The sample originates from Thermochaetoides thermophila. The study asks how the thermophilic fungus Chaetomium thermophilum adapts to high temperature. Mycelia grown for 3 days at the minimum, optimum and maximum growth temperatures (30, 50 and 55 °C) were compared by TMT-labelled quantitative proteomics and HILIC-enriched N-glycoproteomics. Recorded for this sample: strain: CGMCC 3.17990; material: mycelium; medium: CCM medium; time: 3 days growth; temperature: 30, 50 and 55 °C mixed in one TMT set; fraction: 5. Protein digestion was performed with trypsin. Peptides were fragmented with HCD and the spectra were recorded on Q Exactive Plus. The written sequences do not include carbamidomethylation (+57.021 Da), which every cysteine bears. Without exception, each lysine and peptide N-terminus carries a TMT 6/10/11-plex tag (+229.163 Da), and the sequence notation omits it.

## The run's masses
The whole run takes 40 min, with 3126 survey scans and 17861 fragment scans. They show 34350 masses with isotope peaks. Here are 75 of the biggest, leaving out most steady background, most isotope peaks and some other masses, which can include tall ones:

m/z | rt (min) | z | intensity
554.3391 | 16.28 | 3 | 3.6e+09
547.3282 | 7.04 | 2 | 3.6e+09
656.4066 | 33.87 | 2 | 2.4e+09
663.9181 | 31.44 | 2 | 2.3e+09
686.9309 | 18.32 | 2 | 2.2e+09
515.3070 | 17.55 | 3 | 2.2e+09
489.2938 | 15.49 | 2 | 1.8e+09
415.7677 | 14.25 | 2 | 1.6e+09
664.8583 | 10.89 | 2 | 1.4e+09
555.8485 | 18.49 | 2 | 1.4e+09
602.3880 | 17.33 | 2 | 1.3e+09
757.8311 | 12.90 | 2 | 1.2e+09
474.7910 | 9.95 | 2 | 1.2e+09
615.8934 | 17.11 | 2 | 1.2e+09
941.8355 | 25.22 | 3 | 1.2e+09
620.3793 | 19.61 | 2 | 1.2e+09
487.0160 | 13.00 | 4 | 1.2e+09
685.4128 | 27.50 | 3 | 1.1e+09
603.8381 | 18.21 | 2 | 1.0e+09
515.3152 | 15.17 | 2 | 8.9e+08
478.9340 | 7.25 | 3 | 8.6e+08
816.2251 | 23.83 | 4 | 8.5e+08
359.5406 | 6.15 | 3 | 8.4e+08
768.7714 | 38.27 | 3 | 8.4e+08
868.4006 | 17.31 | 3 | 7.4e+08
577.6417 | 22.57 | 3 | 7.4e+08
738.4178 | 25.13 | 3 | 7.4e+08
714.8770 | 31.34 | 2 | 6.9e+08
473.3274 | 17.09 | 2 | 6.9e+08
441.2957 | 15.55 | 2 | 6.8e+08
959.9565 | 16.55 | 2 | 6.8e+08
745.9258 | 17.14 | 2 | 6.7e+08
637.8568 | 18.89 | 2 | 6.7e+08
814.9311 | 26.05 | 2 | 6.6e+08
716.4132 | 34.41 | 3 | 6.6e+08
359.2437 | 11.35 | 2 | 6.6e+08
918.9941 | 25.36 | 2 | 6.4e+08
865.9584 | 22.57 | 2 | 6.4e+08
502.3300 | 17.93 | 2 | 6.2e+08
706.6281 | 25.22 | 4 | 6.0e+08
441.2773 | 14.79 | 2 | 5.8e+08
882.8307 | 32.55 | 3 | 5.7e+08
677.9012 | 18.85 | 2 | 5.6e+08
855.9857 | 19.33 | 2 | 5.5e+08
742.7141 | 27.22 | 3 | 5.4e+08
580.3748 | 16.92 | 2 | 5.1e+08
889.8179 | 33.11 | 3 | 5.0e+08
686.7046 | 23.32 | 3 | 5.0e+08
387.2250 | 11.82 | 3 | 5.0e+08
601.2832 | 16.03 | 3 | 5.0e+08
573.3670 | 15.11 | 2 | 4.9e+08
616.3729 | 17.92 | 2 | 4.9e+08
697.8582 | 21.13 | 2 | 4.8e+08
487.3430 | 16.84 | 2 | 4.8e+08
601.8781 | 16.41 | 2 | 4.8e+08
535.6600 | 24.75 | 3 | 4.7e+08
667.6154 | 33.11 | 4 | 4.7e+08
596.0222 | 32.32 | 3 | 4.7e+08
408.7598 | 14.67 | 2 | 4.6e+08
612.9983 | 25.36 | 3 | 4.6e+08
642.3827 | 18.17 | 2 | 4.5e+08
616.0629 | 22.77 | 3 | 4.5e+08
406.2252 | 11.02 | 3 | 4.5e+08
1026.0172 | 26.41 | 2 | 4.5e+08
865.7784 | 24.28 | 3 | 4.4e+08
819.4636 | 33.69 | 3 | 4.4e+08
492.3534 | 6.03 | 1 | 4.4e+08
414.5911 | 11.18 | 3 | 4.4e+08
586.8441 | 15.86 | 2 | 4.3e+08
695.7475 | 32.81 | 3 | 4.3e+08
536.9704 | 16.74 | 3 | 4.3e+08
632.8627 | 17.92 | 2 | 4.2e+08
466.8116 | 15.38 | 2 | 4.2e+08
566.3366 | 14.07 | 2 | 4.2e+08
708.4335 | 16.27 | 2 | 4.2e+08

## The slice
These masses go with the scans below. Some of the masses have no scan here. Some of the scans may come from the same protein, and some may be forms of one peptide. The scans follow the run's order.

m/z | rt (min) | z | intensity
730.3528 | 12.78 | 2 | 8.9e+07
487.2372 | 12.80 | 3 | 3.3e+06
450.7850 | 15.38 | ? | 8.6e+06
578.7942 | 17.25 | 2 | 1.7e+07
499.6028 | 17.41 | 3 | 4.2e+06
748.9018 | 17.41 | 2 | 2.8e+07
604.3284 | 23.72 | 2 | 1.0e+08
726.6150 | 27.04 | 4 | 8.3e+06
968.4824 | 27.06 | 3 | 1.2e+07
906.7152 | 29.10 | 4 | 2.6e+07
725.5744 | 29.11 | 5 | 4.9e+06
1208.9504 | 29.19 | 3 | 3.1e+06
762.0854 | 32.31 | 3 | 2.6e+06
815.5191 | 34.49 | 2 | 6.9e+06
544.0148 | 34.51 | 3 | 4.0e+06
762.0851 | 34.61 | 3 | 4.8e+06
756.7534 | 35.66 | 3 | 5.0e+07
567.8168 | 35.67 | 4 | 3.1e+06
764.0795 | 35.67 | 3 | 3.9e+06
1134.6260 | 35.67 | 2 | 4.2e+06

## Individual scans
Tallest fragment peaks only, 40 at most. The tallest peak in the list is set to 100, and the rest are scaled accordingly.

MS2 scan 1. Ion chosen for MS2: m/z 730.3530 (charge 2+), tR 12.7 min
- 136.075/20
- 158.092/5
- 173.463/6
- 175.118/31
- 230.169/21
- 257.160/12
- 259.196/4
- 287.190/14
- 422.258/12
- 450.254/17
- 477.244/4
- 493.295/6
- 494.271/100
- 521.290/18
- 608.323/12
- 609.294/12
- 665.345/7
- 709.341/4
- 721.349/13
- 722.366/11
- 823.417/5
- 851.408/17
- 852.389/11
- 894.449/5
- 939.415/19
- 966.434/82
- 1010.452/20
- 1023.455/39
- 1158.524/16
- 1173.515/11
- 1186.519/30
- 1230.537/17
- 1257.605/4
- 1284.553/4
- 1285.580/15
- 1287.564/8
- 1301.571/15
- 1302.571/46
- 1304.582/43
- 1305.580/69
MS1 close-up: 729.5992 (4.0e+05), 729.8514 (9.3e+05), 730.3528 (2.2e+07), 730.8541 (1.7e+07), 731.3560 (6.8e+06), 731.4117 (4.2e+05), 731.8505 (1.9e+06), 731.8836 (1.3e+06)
Putative IDs:
  GYASGGEDGYVR - secure
From: Eukaryotic translation initiation factor 3 subunit I (TIF34, G0S9H3, Chaetomium thermophilum)
Matched peaks: 136.075 Y immonium, 158.092 y1-NH3, 175.118 y1, 230.169 tag ion, 257.160 y2-NH3, 259.196 a1, 287.190 b1, 422.258 a2, 450.254 b2, 477.244 y4-NH3, 493.295 a3, 494.271 y4, 521.290 b3, 608.323 b4, 609.294 y5, 665.345 b5, 721.349 p-H2O^2+, 722.366 b6, 823.417 a7, 851.408 b7, 852.389 y8, 939.415 y9, 966.434 b8, 1010.452 y10, 1023.455 b9, 1158.524 a10, 1173.515 y11, 1186.519 b10, 1285.580 b11

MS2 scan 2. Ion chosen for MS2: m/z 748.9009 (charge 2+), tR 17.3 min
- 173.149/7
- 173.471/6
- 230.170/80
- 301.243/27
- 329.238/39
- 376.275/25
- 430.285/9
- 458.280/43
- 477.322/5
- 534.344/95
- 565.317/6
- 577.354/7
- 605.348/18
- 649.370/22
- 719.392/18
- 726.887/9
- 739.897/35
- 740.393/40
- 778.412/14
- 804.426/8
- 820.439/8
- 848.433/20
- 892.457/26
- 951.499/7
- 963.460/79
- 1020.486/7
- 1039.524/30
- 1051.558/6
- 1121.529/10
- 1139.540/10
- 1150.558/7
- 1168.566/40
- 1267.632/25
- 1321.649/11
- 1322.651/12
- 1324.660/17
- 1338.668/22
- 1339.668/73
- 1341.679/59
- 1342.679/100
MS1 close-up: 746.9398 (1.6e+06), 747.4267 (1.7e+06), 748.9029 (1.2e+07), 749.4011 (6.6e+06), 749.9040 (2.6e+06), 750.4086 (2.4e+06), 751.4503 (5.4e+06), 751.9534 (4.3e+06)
Putative IDs:
  VEFNEDGTK - secure
From: Eukaryotic translation initiation factor 3 subunit I (TIF34, G0S9H3, Chaetomium thermophilum)
Matched peaks: 230.170 tag ion, 301.243 a1, 329.238 b1, 376.275 y1, 430.285 a2, 458.280 b2, 477.322 y2, 534.344 y3, 577.354 a3, 605.348 b3, 649.370 y4, 719.392 b4, 739.897 p-H2O^2+, 740.393 p-NH3^2+, 778.412 y5, 820.439 a5, 848.433 b5, 892.457 y6, 963.460 b6, 1020.486 b7, 1039.524 y7, 1121.529 b8, 1150.558 y8-H2O, 1168.566 y8

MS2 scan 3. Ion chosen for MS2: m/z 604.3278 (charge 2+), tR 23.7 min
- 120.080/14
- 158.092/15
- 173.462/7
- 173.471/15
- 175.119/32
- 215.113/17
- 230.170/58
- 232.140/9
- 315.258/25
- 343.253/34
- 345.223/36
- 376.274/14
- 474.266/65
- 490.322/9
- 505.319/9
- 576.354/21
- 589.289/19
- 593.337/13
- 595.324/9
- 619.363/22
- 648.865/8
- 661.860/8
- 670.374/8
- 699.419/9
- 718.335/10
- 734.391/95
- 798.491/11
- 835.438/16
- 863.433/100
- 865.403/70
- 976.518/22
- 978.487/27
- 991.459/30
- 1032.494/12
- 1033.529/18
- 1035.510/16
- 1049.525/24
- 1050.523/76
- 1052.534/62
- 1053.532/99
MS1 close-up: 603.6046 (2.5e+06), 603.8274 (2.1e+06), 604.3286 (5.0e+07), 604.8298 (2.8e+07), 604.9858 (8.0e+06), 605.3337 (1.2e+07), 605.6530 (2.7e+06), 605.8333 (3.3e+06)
Putative IDs:
  IFEDEIGR - secure
From: Eukaryotic translation initiation factor 3 subunit I (TIF34, G0S9H3, Chaetomium thermophilum)
Matched peaks: 120.080 F immonium, 158.092 y1-NH3, 175.119 y1, 215.113 y2-NH3, 230.170 tag ion, 232.140 y2, 315.258 a1, 343.253 b1, 345.223 y3, 474.266 y4, 490.322 b2, 589.289 y5, 595.324 p-H2O^2+, 619.363 b3, 718.335 y6, 734.391 b4, 835.438 a5, 863.433 b5, 865.403 y7, 976.518 b6, 1033.529 b7

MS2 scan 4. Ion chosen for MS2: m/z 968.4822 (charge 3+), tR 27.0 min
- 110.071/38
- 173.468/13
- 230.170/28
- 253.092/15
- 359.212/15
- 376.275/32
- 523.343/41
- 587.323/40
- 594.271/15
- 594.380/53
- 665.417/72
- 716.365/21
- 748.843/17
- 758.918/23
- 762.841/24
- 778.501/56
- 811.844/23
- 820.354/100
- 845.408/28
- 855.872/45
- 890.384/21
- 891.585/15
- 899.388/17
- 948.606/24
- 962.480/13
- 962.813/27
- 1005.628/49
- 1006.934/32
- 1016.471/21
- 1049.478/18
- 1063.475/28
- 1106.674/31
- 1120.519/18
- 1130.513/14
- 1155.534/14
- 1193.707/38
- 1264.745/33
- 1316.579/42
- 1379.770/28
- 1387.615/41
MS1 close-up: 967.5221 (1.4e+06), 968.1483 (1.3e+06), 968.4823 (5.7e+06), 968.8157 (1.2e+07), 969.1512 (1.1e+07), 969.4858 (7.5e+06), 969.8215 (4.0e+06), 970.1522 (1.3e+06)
Putative IDs:
  ELDEEGNNGEAHDASTGGLLAAFK - secure
From: Glucose-6-phosphate isomerase (CTHT_0035120, G0S6P5, Chaetomium thermophilum)
Matched peaks: 110.071 H immonium, 230.170 tag ion, 253.092 internal HD, 359.212 b1, 376.275 y1, 523.343 y2, 587.323 b3, 594.380 y3, 665.417 y4, 716.365 b4, 758.918 y13^2+, 762.841 b12^2+, 778.501 y5, 811.844 b13-NH3^2+, 820.354 b13^2+, 845.408 b5, 855.872 b14^2+, 890.384 b15-H2O^2+, 891.585 y6, 899.388 b15^2+, 948.606 y7, 962.480 p-H2O^3+, 962.813 p-NH3^3+, 1005.628 y8, 1006.934 b18^2+, 1016.471 b7, 1063.475 b19^2+, 1106.674 y9, 1130.513 b8, 1155.534 b21^2+, 1193.707 y10, 1264.745 y11, 1316.579 b10, 1379.770 y12, 1387.615 b11

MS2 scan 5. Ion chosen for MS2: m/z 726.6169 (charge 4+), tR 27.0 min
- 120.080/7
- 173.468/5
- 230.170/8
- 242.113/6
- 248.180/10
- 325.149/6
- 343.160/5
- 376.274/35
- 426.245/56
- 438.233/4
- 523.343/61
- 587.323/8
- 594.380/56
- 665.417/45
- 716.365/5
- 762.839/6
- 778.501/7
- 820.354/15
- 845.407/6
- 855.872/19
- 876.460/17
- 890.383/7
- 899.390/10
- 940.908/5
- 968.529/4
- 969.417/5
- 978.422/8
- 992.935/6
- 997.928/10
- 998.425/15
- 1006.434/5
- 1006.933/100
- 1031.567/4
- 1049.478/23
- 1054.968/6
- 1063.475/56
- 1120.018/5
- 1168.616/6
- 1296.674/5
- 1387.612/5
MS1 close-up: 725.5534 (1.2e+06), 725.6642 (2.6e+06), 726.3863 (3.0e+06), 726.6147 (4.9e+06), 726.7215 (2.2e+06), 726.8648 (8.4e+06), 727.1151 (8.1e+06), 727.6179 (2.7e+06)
The same neutral mass as scan 4, at another charge and at about the same time. Recurring here: that scan's b15^2+, b18^2+, b19^2+, y1, y2, y3, y4 and y5.
Putative IDs:
  ELDEEGNNGEAHDASTGGLLAAFK - secure
From: Glucose-6-phosphate isomerase (CTHT_0035120, G0S6P5, Chaetomium thermophilum)
Matched peaks: 120.080 F immonium, 230.170 tag ion, 376.274 y1, 523.343 y2, 587.323 b3, 594.380 y3, 665.417 y4, 716.365 b4, 762.839 b12^2+, 778.501 y5, 820.354 b13^2+, 845.407 b5, 855.872 b14^2+, 890.383 b15-H2O^2+, 899.390 b15^2+, 940.908 b16-H2O^2+, 969.417 b17-H2O^2+, 978.422 b17^2+, 997.928 b18-H2O^2+, 998.425 b18-NH3^2+, 1006.933 b18^2+, 1054.968 b19-NH3^2+, 1063.475 b19^2+, 1120.018 b20^2+, 1387.612 b11

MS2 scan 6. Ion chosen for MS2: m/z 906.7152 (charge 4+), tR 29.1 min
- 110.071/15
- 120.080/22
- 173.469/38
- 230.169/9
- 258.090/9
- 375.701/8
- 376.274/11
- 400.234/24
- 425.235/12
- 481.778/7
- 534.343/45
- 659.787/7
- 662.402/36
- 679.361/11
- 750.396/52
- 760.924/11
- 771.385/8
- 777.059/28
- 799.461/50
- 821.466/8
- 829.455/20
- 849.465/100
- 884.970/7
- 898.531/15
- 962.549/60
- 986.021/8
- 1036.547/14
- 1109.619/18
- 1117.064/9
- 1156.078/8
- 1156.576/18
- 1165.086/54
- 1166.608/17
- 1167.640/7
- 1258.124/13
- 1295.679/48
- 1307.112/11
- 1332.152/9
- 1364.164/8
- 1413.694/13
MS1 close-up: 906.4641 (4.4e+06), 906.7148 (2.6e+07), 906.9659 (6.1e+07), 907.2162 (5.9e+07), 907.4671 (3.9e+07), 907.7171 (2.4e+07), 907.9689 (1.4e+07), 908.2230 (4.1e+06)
Putative IDs:
  YQTGAVLFGEPCTNAQHSFFQLVHQGTK - secure
From: Glucose-6-phosphate isomerase (CTHT_0035120, G0S6P5, Chaetomium thermophilum)
Matched peaks: 110.071 H immonium, 120.080 F immonium, 230.169 tag ion, 258.090 internal PC, 376.274 y1, 400.234 y5^2+, 534.343 y3, 662.402 y4, 679.361 b4, 750.396 b5, 760.924 y11^2+, 777.059 y18^3+, 799.461 y5, 821.466 a6, 829.455 y12^2+, 849.465 b6, 884.970 y13-NH3^2+, 898.531 y6, 962.549 b7, 986.021 y15^2+, 1036.547 y16^2+, 1109.619 b8, 1156.078 y18-H2O^2+, 1156.576 y18-NH3^2+, 1165.086 y18^2+, 1258.124 y20^2+, 1295.679 b10, 1307.112 b21^2+

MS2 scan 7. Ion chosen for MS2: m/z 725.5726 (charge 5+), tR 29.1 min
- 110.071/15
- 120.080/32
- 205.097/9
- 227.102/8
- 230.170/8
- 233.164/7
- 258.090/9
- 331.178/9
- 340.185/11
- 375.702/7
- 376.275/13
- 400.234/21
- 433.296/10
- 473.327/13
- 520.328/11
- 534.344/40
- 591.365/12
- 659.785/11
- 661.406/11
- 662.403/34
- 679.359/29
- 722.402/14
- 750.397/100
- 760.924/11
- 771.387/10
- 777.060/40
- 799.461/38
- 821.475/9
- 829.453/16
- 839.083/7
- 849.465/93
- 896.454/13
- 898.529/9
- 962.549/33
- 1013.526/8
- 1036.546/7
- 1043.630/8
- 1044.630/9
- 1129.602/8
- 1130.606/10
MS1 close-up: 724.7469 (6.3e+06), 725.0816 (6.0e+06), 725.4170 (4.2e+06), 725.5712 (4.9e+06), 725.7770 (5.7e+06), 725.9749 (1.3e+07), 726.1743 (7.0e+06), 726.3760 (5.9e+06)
Same neutral mass as scan 6, in a different charge state and at about the same time. Recurring here: scan 6's y4, y5, y5^2+, y6, y11^2+, y12^2+, y16^2+ and y18^3+.
Putative IDs:
  YQTGAVLFGEPCTNAQHSFFQLVHQGTK - secure
From: Glucose-6-phosphate isomerase (CTHT_0035120, G0S6P5, Chaetomium thermophilum)
Matched peaks: 110.071 H immonium, 120.080 F immonium, 205.097 internal FG, 227.102 internal EP, 230.170 tag ion, 258.090 internal PC, 376.275 y1, 400.234 y5^2+, 534.344 y3, 662.403 y4, 679.359 b4, 722.402 a5, 750.397 b5, 760.924 y11^2+, 777.060 y18^3+, 799.461 y5, 821.475 a6, 829.453 y12^2+, 839.083 y20^3+, 849.465 b6, 898.529 y6, 962.549 b7, 1036.546 y16^2+
Looks chimeric with: TNQDLAGTVPELLASGK, 3+, precursor 724.75. Ions: 433.296 y2, 520.328 y3, 591.365 y4, 1043.630 y8, 1129.602 b9

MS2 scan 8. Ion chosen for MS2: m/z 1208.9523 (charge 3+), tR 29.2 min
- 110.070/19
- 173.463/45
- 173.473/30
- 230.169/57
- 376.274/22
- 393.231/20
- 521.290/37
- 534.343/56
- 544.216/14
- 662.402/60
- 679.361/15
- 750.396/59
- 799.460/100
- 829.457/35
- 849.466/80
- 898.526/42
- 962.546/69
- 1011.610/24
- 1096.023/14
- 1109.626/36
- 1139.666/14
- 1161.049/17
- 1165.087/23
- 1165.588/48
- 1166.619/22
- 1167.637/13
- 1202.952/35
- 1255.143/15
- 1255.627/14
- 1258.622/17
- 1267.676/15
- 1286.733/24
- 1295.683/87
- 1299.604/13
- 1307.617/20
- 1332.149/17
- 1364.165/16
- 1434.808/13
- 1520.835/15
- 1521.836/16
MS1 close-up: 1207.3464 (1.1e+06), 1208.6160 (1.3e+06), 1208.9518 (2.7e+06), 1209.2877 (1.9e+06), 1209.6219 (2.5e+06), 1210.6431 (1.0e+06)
Putative IDs:
  YQTGAVLFGEPCTNAQHSFFQLVHQGTK selected as M+1 - favoured
  YQTGAVLFGEPCTN[Deamidated]AQHSFFQLVHQGTK - outside chance
  YQTGAVLFGEPCTNAQ[Deamidated]HSFFQLVHQGTK - outside chance
From: Glucose-6-phosphate isomerase (CTHT_0035120, G0S6P5, Chaetomium thermophilum)
Matched peaks, assuming the first: 110.070 H immonium, 230.169 tag ion, 376.274 y1, 393.231 b1, 521.290 b2, 534.343 y3, 544.216 internal PCTNA, 662.402 y4, 679.361 b4, 750.396 b5, 799.460 y5, 829.457 y12^2+, 849.466 b6, 898.526 y6, 962.546 b7, 1011.610 y7, 1096.023 b18^2+, 1109.626 b8, 1139.666 y8, 1161.049 b19-NH3^2+, 1165.087 y18^2+, 1165.588 y18^2+ iso1, 1202.952 p-NH3^3+, 1267.676 a10, 1286.733 y9, 1295.683 b10, 1520.835 y11, 1521.836 y11 iso1

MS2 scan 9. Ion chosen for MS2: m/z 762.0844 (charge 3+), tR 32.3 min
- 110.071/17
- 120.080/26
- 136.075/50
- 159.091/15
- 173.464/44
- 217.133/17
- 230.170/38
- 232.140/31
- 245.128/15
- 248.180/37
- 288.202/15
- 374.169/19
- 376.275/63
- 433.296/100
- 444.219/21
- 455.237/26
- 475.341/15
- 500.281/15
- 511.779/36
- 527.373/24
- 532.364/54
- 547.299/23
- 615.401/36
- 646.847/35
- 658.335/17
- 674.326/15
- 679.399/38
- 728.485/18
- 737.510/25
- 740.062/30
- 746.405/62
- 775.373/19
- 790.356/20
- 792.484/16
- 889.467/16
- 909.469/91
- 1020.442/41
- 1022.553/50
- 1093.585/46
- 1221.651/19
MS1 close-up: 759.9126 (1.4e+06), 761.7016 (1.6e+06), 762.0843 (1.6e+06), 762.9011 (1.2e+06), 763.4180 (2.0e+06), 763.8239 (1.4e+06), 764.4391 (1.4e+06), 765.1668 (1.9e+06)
Putative IDs:
  MLASNYLAQAEALM[Oxidation]VGK - secure
From: Glucose-6-phosphate isomerase (CTHT_0035120, G0S6P5, Chaetomium thermophilum)
Matched peaks: 136.075 Y immonium, 230.170 tag ion, 376.275 y1, 433.296 y2, 532.364 y3, 615.401 y4-CH4SO, 679.399 y4, 728.485 y5-CH4SO, 746.405 b5, 792.484 y5, 909.469 b6, 1022.553 b7, 1093.585 b8, 1221.651 b9
Looks chimeric with: SDGWDTEPFELTVMPDGR, 3+, precursor 761.03. Ions: 232.140 y2, 444.219 y4, 674.326 y6, 775.373 y7, 790.356 b5, 1020.442 b7

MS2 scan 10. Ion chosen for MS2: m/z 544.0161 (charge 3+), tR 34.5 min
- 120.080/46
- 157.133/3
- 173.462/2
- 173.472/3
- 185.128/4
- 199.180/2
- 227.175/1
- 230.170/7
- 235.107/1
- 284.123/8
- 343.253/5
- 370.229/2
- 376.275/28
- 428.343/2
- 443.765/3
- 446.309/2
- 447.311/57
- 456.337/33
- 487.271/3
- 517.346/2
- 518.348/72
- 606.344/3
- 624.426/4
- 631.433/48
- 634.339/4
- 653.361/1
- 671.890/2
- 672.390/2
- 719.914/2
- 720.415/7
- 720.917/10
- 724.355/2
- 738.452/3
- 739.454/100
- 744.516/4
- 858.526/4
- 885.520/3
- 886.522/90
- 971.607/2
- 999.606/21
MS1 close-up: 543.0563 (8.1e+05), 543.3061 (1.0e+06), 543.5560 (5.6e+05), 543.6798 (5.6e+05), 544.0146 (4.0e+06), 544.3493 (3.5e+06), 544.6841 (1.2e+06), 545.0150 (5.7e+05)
Putative IDs:
  LIPADFILAAK - secure
From: Glucose-6-phosphate isomerase (CTHT_0035120, G0S6P5, Chaetomium thermophilum)
Matched peaks: 120.080 F immonium, 157.133 internal LA-CO, 185.128 internal LA, 199.180 internal IL-CO, 227.175 internal IL, 230.170 tag ion, 284.123 internal PAD, 343.253 b1, 376.275 y1, 428.343 a2, 447.311 y2, 456.337 b2, 518.348 y3, 624.426 b4, 631.433 y4, 739.454 b5, 744.516 y5, 858.526 a6, 886.522 b6, 971.607 a7, 999.606 b7

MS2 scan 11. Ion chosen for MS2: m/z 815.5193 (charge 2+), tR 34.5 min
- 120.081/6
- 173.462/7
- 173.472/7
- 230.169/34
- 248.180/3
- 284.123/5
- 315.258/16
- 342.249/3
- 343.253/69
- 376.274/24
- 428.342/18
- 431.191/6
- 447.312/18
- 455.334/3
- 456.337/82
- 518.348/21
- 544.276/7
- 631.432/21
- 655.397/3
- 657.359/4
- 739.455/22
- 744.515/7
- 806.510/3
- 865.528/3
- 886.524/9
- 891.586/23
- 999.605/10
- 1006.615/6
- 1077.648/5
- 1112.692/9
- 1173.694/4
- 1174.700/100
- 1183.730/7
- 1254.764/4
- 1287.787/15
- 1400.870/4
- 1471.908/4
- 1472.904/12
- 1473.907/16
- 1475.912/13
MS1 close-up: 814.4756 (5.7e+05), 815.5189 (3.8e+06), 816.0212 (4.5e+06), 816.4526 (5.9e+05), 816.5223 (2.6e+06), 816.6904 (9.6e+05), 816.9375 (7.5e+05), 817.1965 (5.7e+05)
Same neutral mass as scan 10, in a different charge state and at about the same time. Shared peaks include scan 10's b5, b6, b7, y1, y2, y3, y4 and y5.
Putative IDs:
  LIPADFILAAK - secure
From: Glucose-6-phosphate isomerase (CTHT_0035120, G0S6P5, Chaetomium thermophilum)
Matched peaks: 120.081 F immonium, 230.169 tag ion, 284.123 internal PAD, 315.258 a1, 343.253 b1, 376.274 y1, 428.342 a2, 431.191 internal PADF, 447.312 y2, 456.337 b2, 518.348 y3, 544.276 internal PADFI, 631.432 y4, 657.359 internal PADFIL, 739.455 b5, 744.515 y5, 806.510 p-H2O^2+, 886.524 b6, 891.586 y6, 999.605 b7, 1006.615 y7, 1077.648 y8, 1112.692 b8, 1174.700 y9, 1183.730 b9, 1254.764 b10, 1287.787 y10

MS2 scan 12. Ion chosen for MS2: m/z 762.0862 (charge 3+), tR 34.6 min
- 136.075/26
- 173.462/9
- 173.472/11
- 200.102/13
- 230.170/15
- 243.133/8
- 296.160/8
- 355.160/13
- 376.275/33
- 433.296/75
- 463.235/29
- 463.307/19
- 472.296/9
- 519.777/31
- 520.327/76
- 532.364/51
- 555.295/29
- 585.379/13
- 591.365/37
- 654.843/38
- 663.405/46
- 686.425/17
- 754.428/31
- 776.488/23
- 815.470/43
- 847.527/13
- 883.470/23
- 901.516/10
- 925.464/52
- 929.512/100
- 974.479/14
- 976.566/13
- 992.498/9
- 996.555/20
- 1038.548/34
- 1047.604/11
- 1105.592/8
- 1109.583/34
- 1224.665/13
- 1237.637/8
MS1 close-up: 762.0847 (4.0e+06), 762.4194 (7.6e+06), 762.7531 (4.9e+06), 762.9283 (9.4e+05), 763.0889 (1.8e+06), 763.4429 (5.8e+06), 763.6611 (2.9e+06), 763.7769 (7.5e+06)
Same precursor as scan 9, but 2 min later. A modification may sit on another residue here, which would move the fragments between the two sites. Recurring here: that scan's y1, y2 and y3.
Putative IDs:
  M[Oxidation]LASNYLAQAEALMVGK - secure
From: Glucose-6-phosphate isomerase (CTHT_0035120, G0S6P5, Chaetomium thermophilum)
Matched peaks: 136.075 Y immonium, 230.170 tag ion, 376.275 y1, 433.296 y2, 532.364 y3, 663.405 y4, 776.488 y5, 847.527 y6, 925.464 b6, 976.566 y7, 1038.548 b7, 1047.604 y8, 1109.583 b8, 1237.637 b9

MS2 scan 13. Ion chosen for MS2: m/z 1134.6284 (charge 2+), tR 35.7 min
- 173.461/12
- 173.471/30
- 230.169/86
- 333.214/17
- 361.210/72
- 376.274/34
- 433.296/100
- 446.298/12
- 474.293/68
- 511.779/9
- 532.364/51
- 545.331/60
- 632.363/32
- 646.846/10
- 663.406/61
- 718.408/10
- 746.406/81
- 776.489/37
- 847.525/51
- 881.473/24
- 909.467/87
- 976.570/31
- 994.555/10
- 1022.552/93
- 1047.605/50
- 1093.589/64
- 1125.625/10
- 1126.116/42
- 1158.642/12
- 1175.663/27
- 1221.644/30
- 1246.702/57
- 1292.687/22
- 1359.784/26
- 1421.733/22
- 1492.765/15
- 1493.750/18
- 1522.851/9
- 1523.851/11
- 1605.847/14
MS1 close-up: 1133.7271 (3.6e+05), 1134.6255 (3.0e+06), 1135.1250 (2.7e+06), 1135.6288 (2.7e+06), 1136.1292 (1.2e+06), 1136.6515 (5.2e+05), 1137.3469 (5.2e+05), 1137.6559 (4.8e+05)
Against scan 9, the neutral mass is about 15.99 Da lighter. Recurring here: that scan's b5, b6, b7, b8, b9, y1, y2 and y3. Moved by the same mass: that scan's y4 to 663.406, y5 to 776.489.
Putative IDs:
  MLASNYLAQAEALMVGK - secure
From: Glucose-6-phosphate isomerase (CTHT_0035120, G0S6P5, Chaetomium thermophilum)
Matched peaks: 230.169 tag ion, 333.214 a1, 361.210 b1, 376.274 y1, 433.296 y2, 446.298 a2, 474.293 b2, 532.364 y3, 545.331 b3, 632.363 b4, 663.406 y4, 718.408 a5, 746.406 b5, 776.489 y5, 847.525 y6, 881.473 a6, 909.467 b6, 976.570 y7, 994.555 a7, 1022.552 b7, 1047.605 y8, 1093.589 b8, 1125.625 p-H2O^2+, 1126.116 p-NH3^2+, 1158.642 y9-NH3, 1175.663 y9, 1221.644 b9, 1246.702 y10, 1292.687 b10, 1359.784 y11, 1421.733 b11, 1492.765 b12, 1522.851 y12, 1523.851 y12 iso1, 1605.847 b13

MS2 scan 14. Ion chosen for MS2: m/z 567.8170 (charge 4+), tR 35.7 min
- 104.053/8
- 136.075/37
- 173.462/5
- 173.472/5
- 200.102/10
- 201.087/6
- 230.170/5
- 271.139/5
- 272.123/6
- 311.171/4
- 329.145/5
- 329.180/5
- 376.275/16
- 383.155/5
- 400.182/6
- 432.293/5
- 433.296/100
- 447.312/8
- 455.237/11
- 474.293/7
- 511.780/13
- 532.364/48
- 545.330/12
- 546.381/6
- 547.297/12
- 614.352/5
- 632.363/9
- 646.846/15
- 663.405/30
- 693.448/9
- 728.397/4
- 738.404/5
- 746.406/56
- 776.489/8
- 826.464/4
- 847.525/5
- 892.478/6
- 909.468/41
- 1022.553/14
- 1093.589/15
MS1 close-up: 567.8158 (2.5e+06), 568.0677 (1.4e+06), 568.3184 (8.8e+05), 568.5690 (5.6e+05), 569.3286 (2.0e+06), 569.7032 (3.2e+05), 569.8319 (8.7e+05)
Same neutral mass as scan 13, in a different charge state and at about the same time. Recurring here: scan 13's b7, b8, y1, y2, y3, y4, y5 and y6.
Putative IDs:
  MLASNYLAQAEALMVGK - secure
From: Glucose-6-phosphate isomerase (CTHT_0035120, G0S6P5, Chaetomium thermophilum)
Matched peaks: 104.053 M immonium, 136.075 Y immonium, 200.102 internal AQ, 201.087 internal AE, 230.170 tag ion, 271.139 internal AQA, 272.123 internal AEA, 329.145 internal QAE, 376.275 y1, 400.182 internal AQAE, 433.296 y2, 474.293 b2, 532.364 y3, 545.330 b3, 614.352 b4-H2O, 632.363 b4, 663.405 y4, 728.397 b5-H2O, 746.406 b5, 776.489 y5, 847.525 y6, 909.468 b6, 1022.553 b7, 1093.589 b8

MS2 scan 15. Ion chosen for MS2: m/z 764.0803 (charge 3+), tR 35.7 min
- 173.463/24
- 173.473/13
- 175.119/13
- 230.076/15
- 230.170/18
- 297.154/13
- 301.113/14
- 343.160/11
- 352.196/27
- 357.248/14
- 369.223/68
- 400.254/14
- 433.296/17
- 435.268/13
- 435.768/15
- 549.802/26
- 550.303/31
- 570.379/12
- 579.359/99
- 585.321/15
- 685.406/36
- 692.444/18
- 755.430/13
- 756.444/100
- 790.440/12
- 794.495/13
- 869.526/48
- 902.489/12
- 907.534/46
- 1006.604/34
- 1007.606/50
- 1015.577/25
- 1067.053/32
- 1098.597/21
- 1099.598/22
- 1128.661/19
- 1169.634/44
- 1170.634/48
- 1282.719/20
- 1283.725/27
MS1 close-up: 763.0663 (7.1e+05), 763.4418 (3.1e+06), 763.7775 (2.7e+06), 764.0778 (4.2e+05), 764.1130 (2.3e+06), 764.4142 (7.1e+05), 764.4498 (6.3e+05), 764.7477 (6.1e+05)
Putative IDs:
  MLASNYLAQAEALMVGK + a sodium ion in place of a proton (+21.982 Da) (site open) - uncertain
  EYEVGLSAEEREKHR - outside chance
Another sequence also explains some of the peaks.
From: Glucose-6-phosphate isomerase (CTHT_0035120, G0S6P5, Chaetomium thermophilum), if the peptide is right
Matched peaks, assuming the first: 230.170 tag ion, 433.296 y2

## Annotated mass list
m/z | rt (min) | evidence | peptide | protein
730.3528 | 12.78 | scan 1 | GYASGGEDGYVR | TIF34
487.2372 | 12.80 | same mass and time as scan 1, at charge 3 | GYASGGEDGYVR | TIF34
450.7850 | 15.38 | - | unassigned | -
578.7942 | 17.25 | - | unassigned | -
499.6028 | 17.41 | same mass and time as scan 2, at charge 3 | VEFNEDGTK | TIF34
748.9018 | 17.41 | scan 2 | VEFNEDGTK | TIF34
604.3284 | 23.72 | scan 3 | IFEDEIGR | TIF34
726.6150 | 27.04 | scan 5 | ELDEEGNNGEAHDASTGGLLAAFK | Glucose-6-phosphate isomerase (G0S6P5)
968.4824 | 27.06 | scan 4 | ELDEEGNNGEAHDASTGGLLAAFK | Glucose-6-phosphate isomerase (G0S6P5)
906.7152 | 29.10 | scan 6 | YQTGAVLFGEPCTNAQHSFFQLVHQGTK | Glucose-6-phosphate isomerase (G0S6P5)
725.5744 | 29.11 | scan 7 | YQTGAVLFGEPCTNAQHSFFQLVHQGTK | Glucose-6-phosphate isomerase (G0S6P5)
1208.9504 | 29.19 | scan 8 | YQTGAVLFGEPCTNAQHSFFQLVHQGTK selected as M+1 (modification uncertain) | Glucose-6-phosphate isomerase (G0S6P5)
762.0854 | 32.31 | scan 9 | MLASNYLAQAEALM[Oxidation]VGK | Glucose-6-phosphate isomerase (G0S6P5)
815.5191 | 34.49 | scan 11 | LIPADFILAAK | Glucose-6-phosphate isomerase (G0S6P5)
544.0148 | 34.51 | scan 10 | LIPADFILAAK | Glucose-6-phosphate isomerase (G0S6P5)
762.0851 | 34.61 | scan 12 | M[Oxidation]LASNYLAQAEALMVGK | Glucose-6-phosphate isomerase (G0S6P5)
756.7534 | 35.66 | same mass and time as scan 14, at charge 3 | MLASNYLAQAEALMVGK | Glucose-6-phosphate isomerase (G0S6P5)
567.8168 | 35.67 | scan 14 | MLASNYLAQAEALMVGK | Glucose-6-phosphate isomerase (G0S6P5)
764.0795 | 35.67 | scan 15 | MLASNYLAQAEALMVGK, carrying a sodium ion in place of a proton (+21.982 Da) at an undetermined site (only a guess) | Glucose-6-phosphate isomerase (G0S6P5), if the peptide is right
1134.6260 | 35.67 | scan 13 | MLASNYLAQAEALMVGK | Glucose-6-phosphate isomerase (G0S6P5)

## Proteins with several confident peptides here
- Scans 1, 2 and 3: 3 peptides of Eukaryotic translation initiation factor 3 subunit I (TIF34, G0S9H3, Chaetomium thermophilum). These scans cover residues 99-107, 276-283 and 302-313 of its 354 residues.
- Scans 4, 5, 6, 7, 8, 9, 10, 11, 12, 13 and 14: 4 peptides of Glucose-6-phosphate isomerase (CTHT_0035120, G0S6P5, Chaetomium thermophilum). These scans cover residues 384-422, 435-451 and 533-556 of its 562 residues. Scan 15 may belong here too.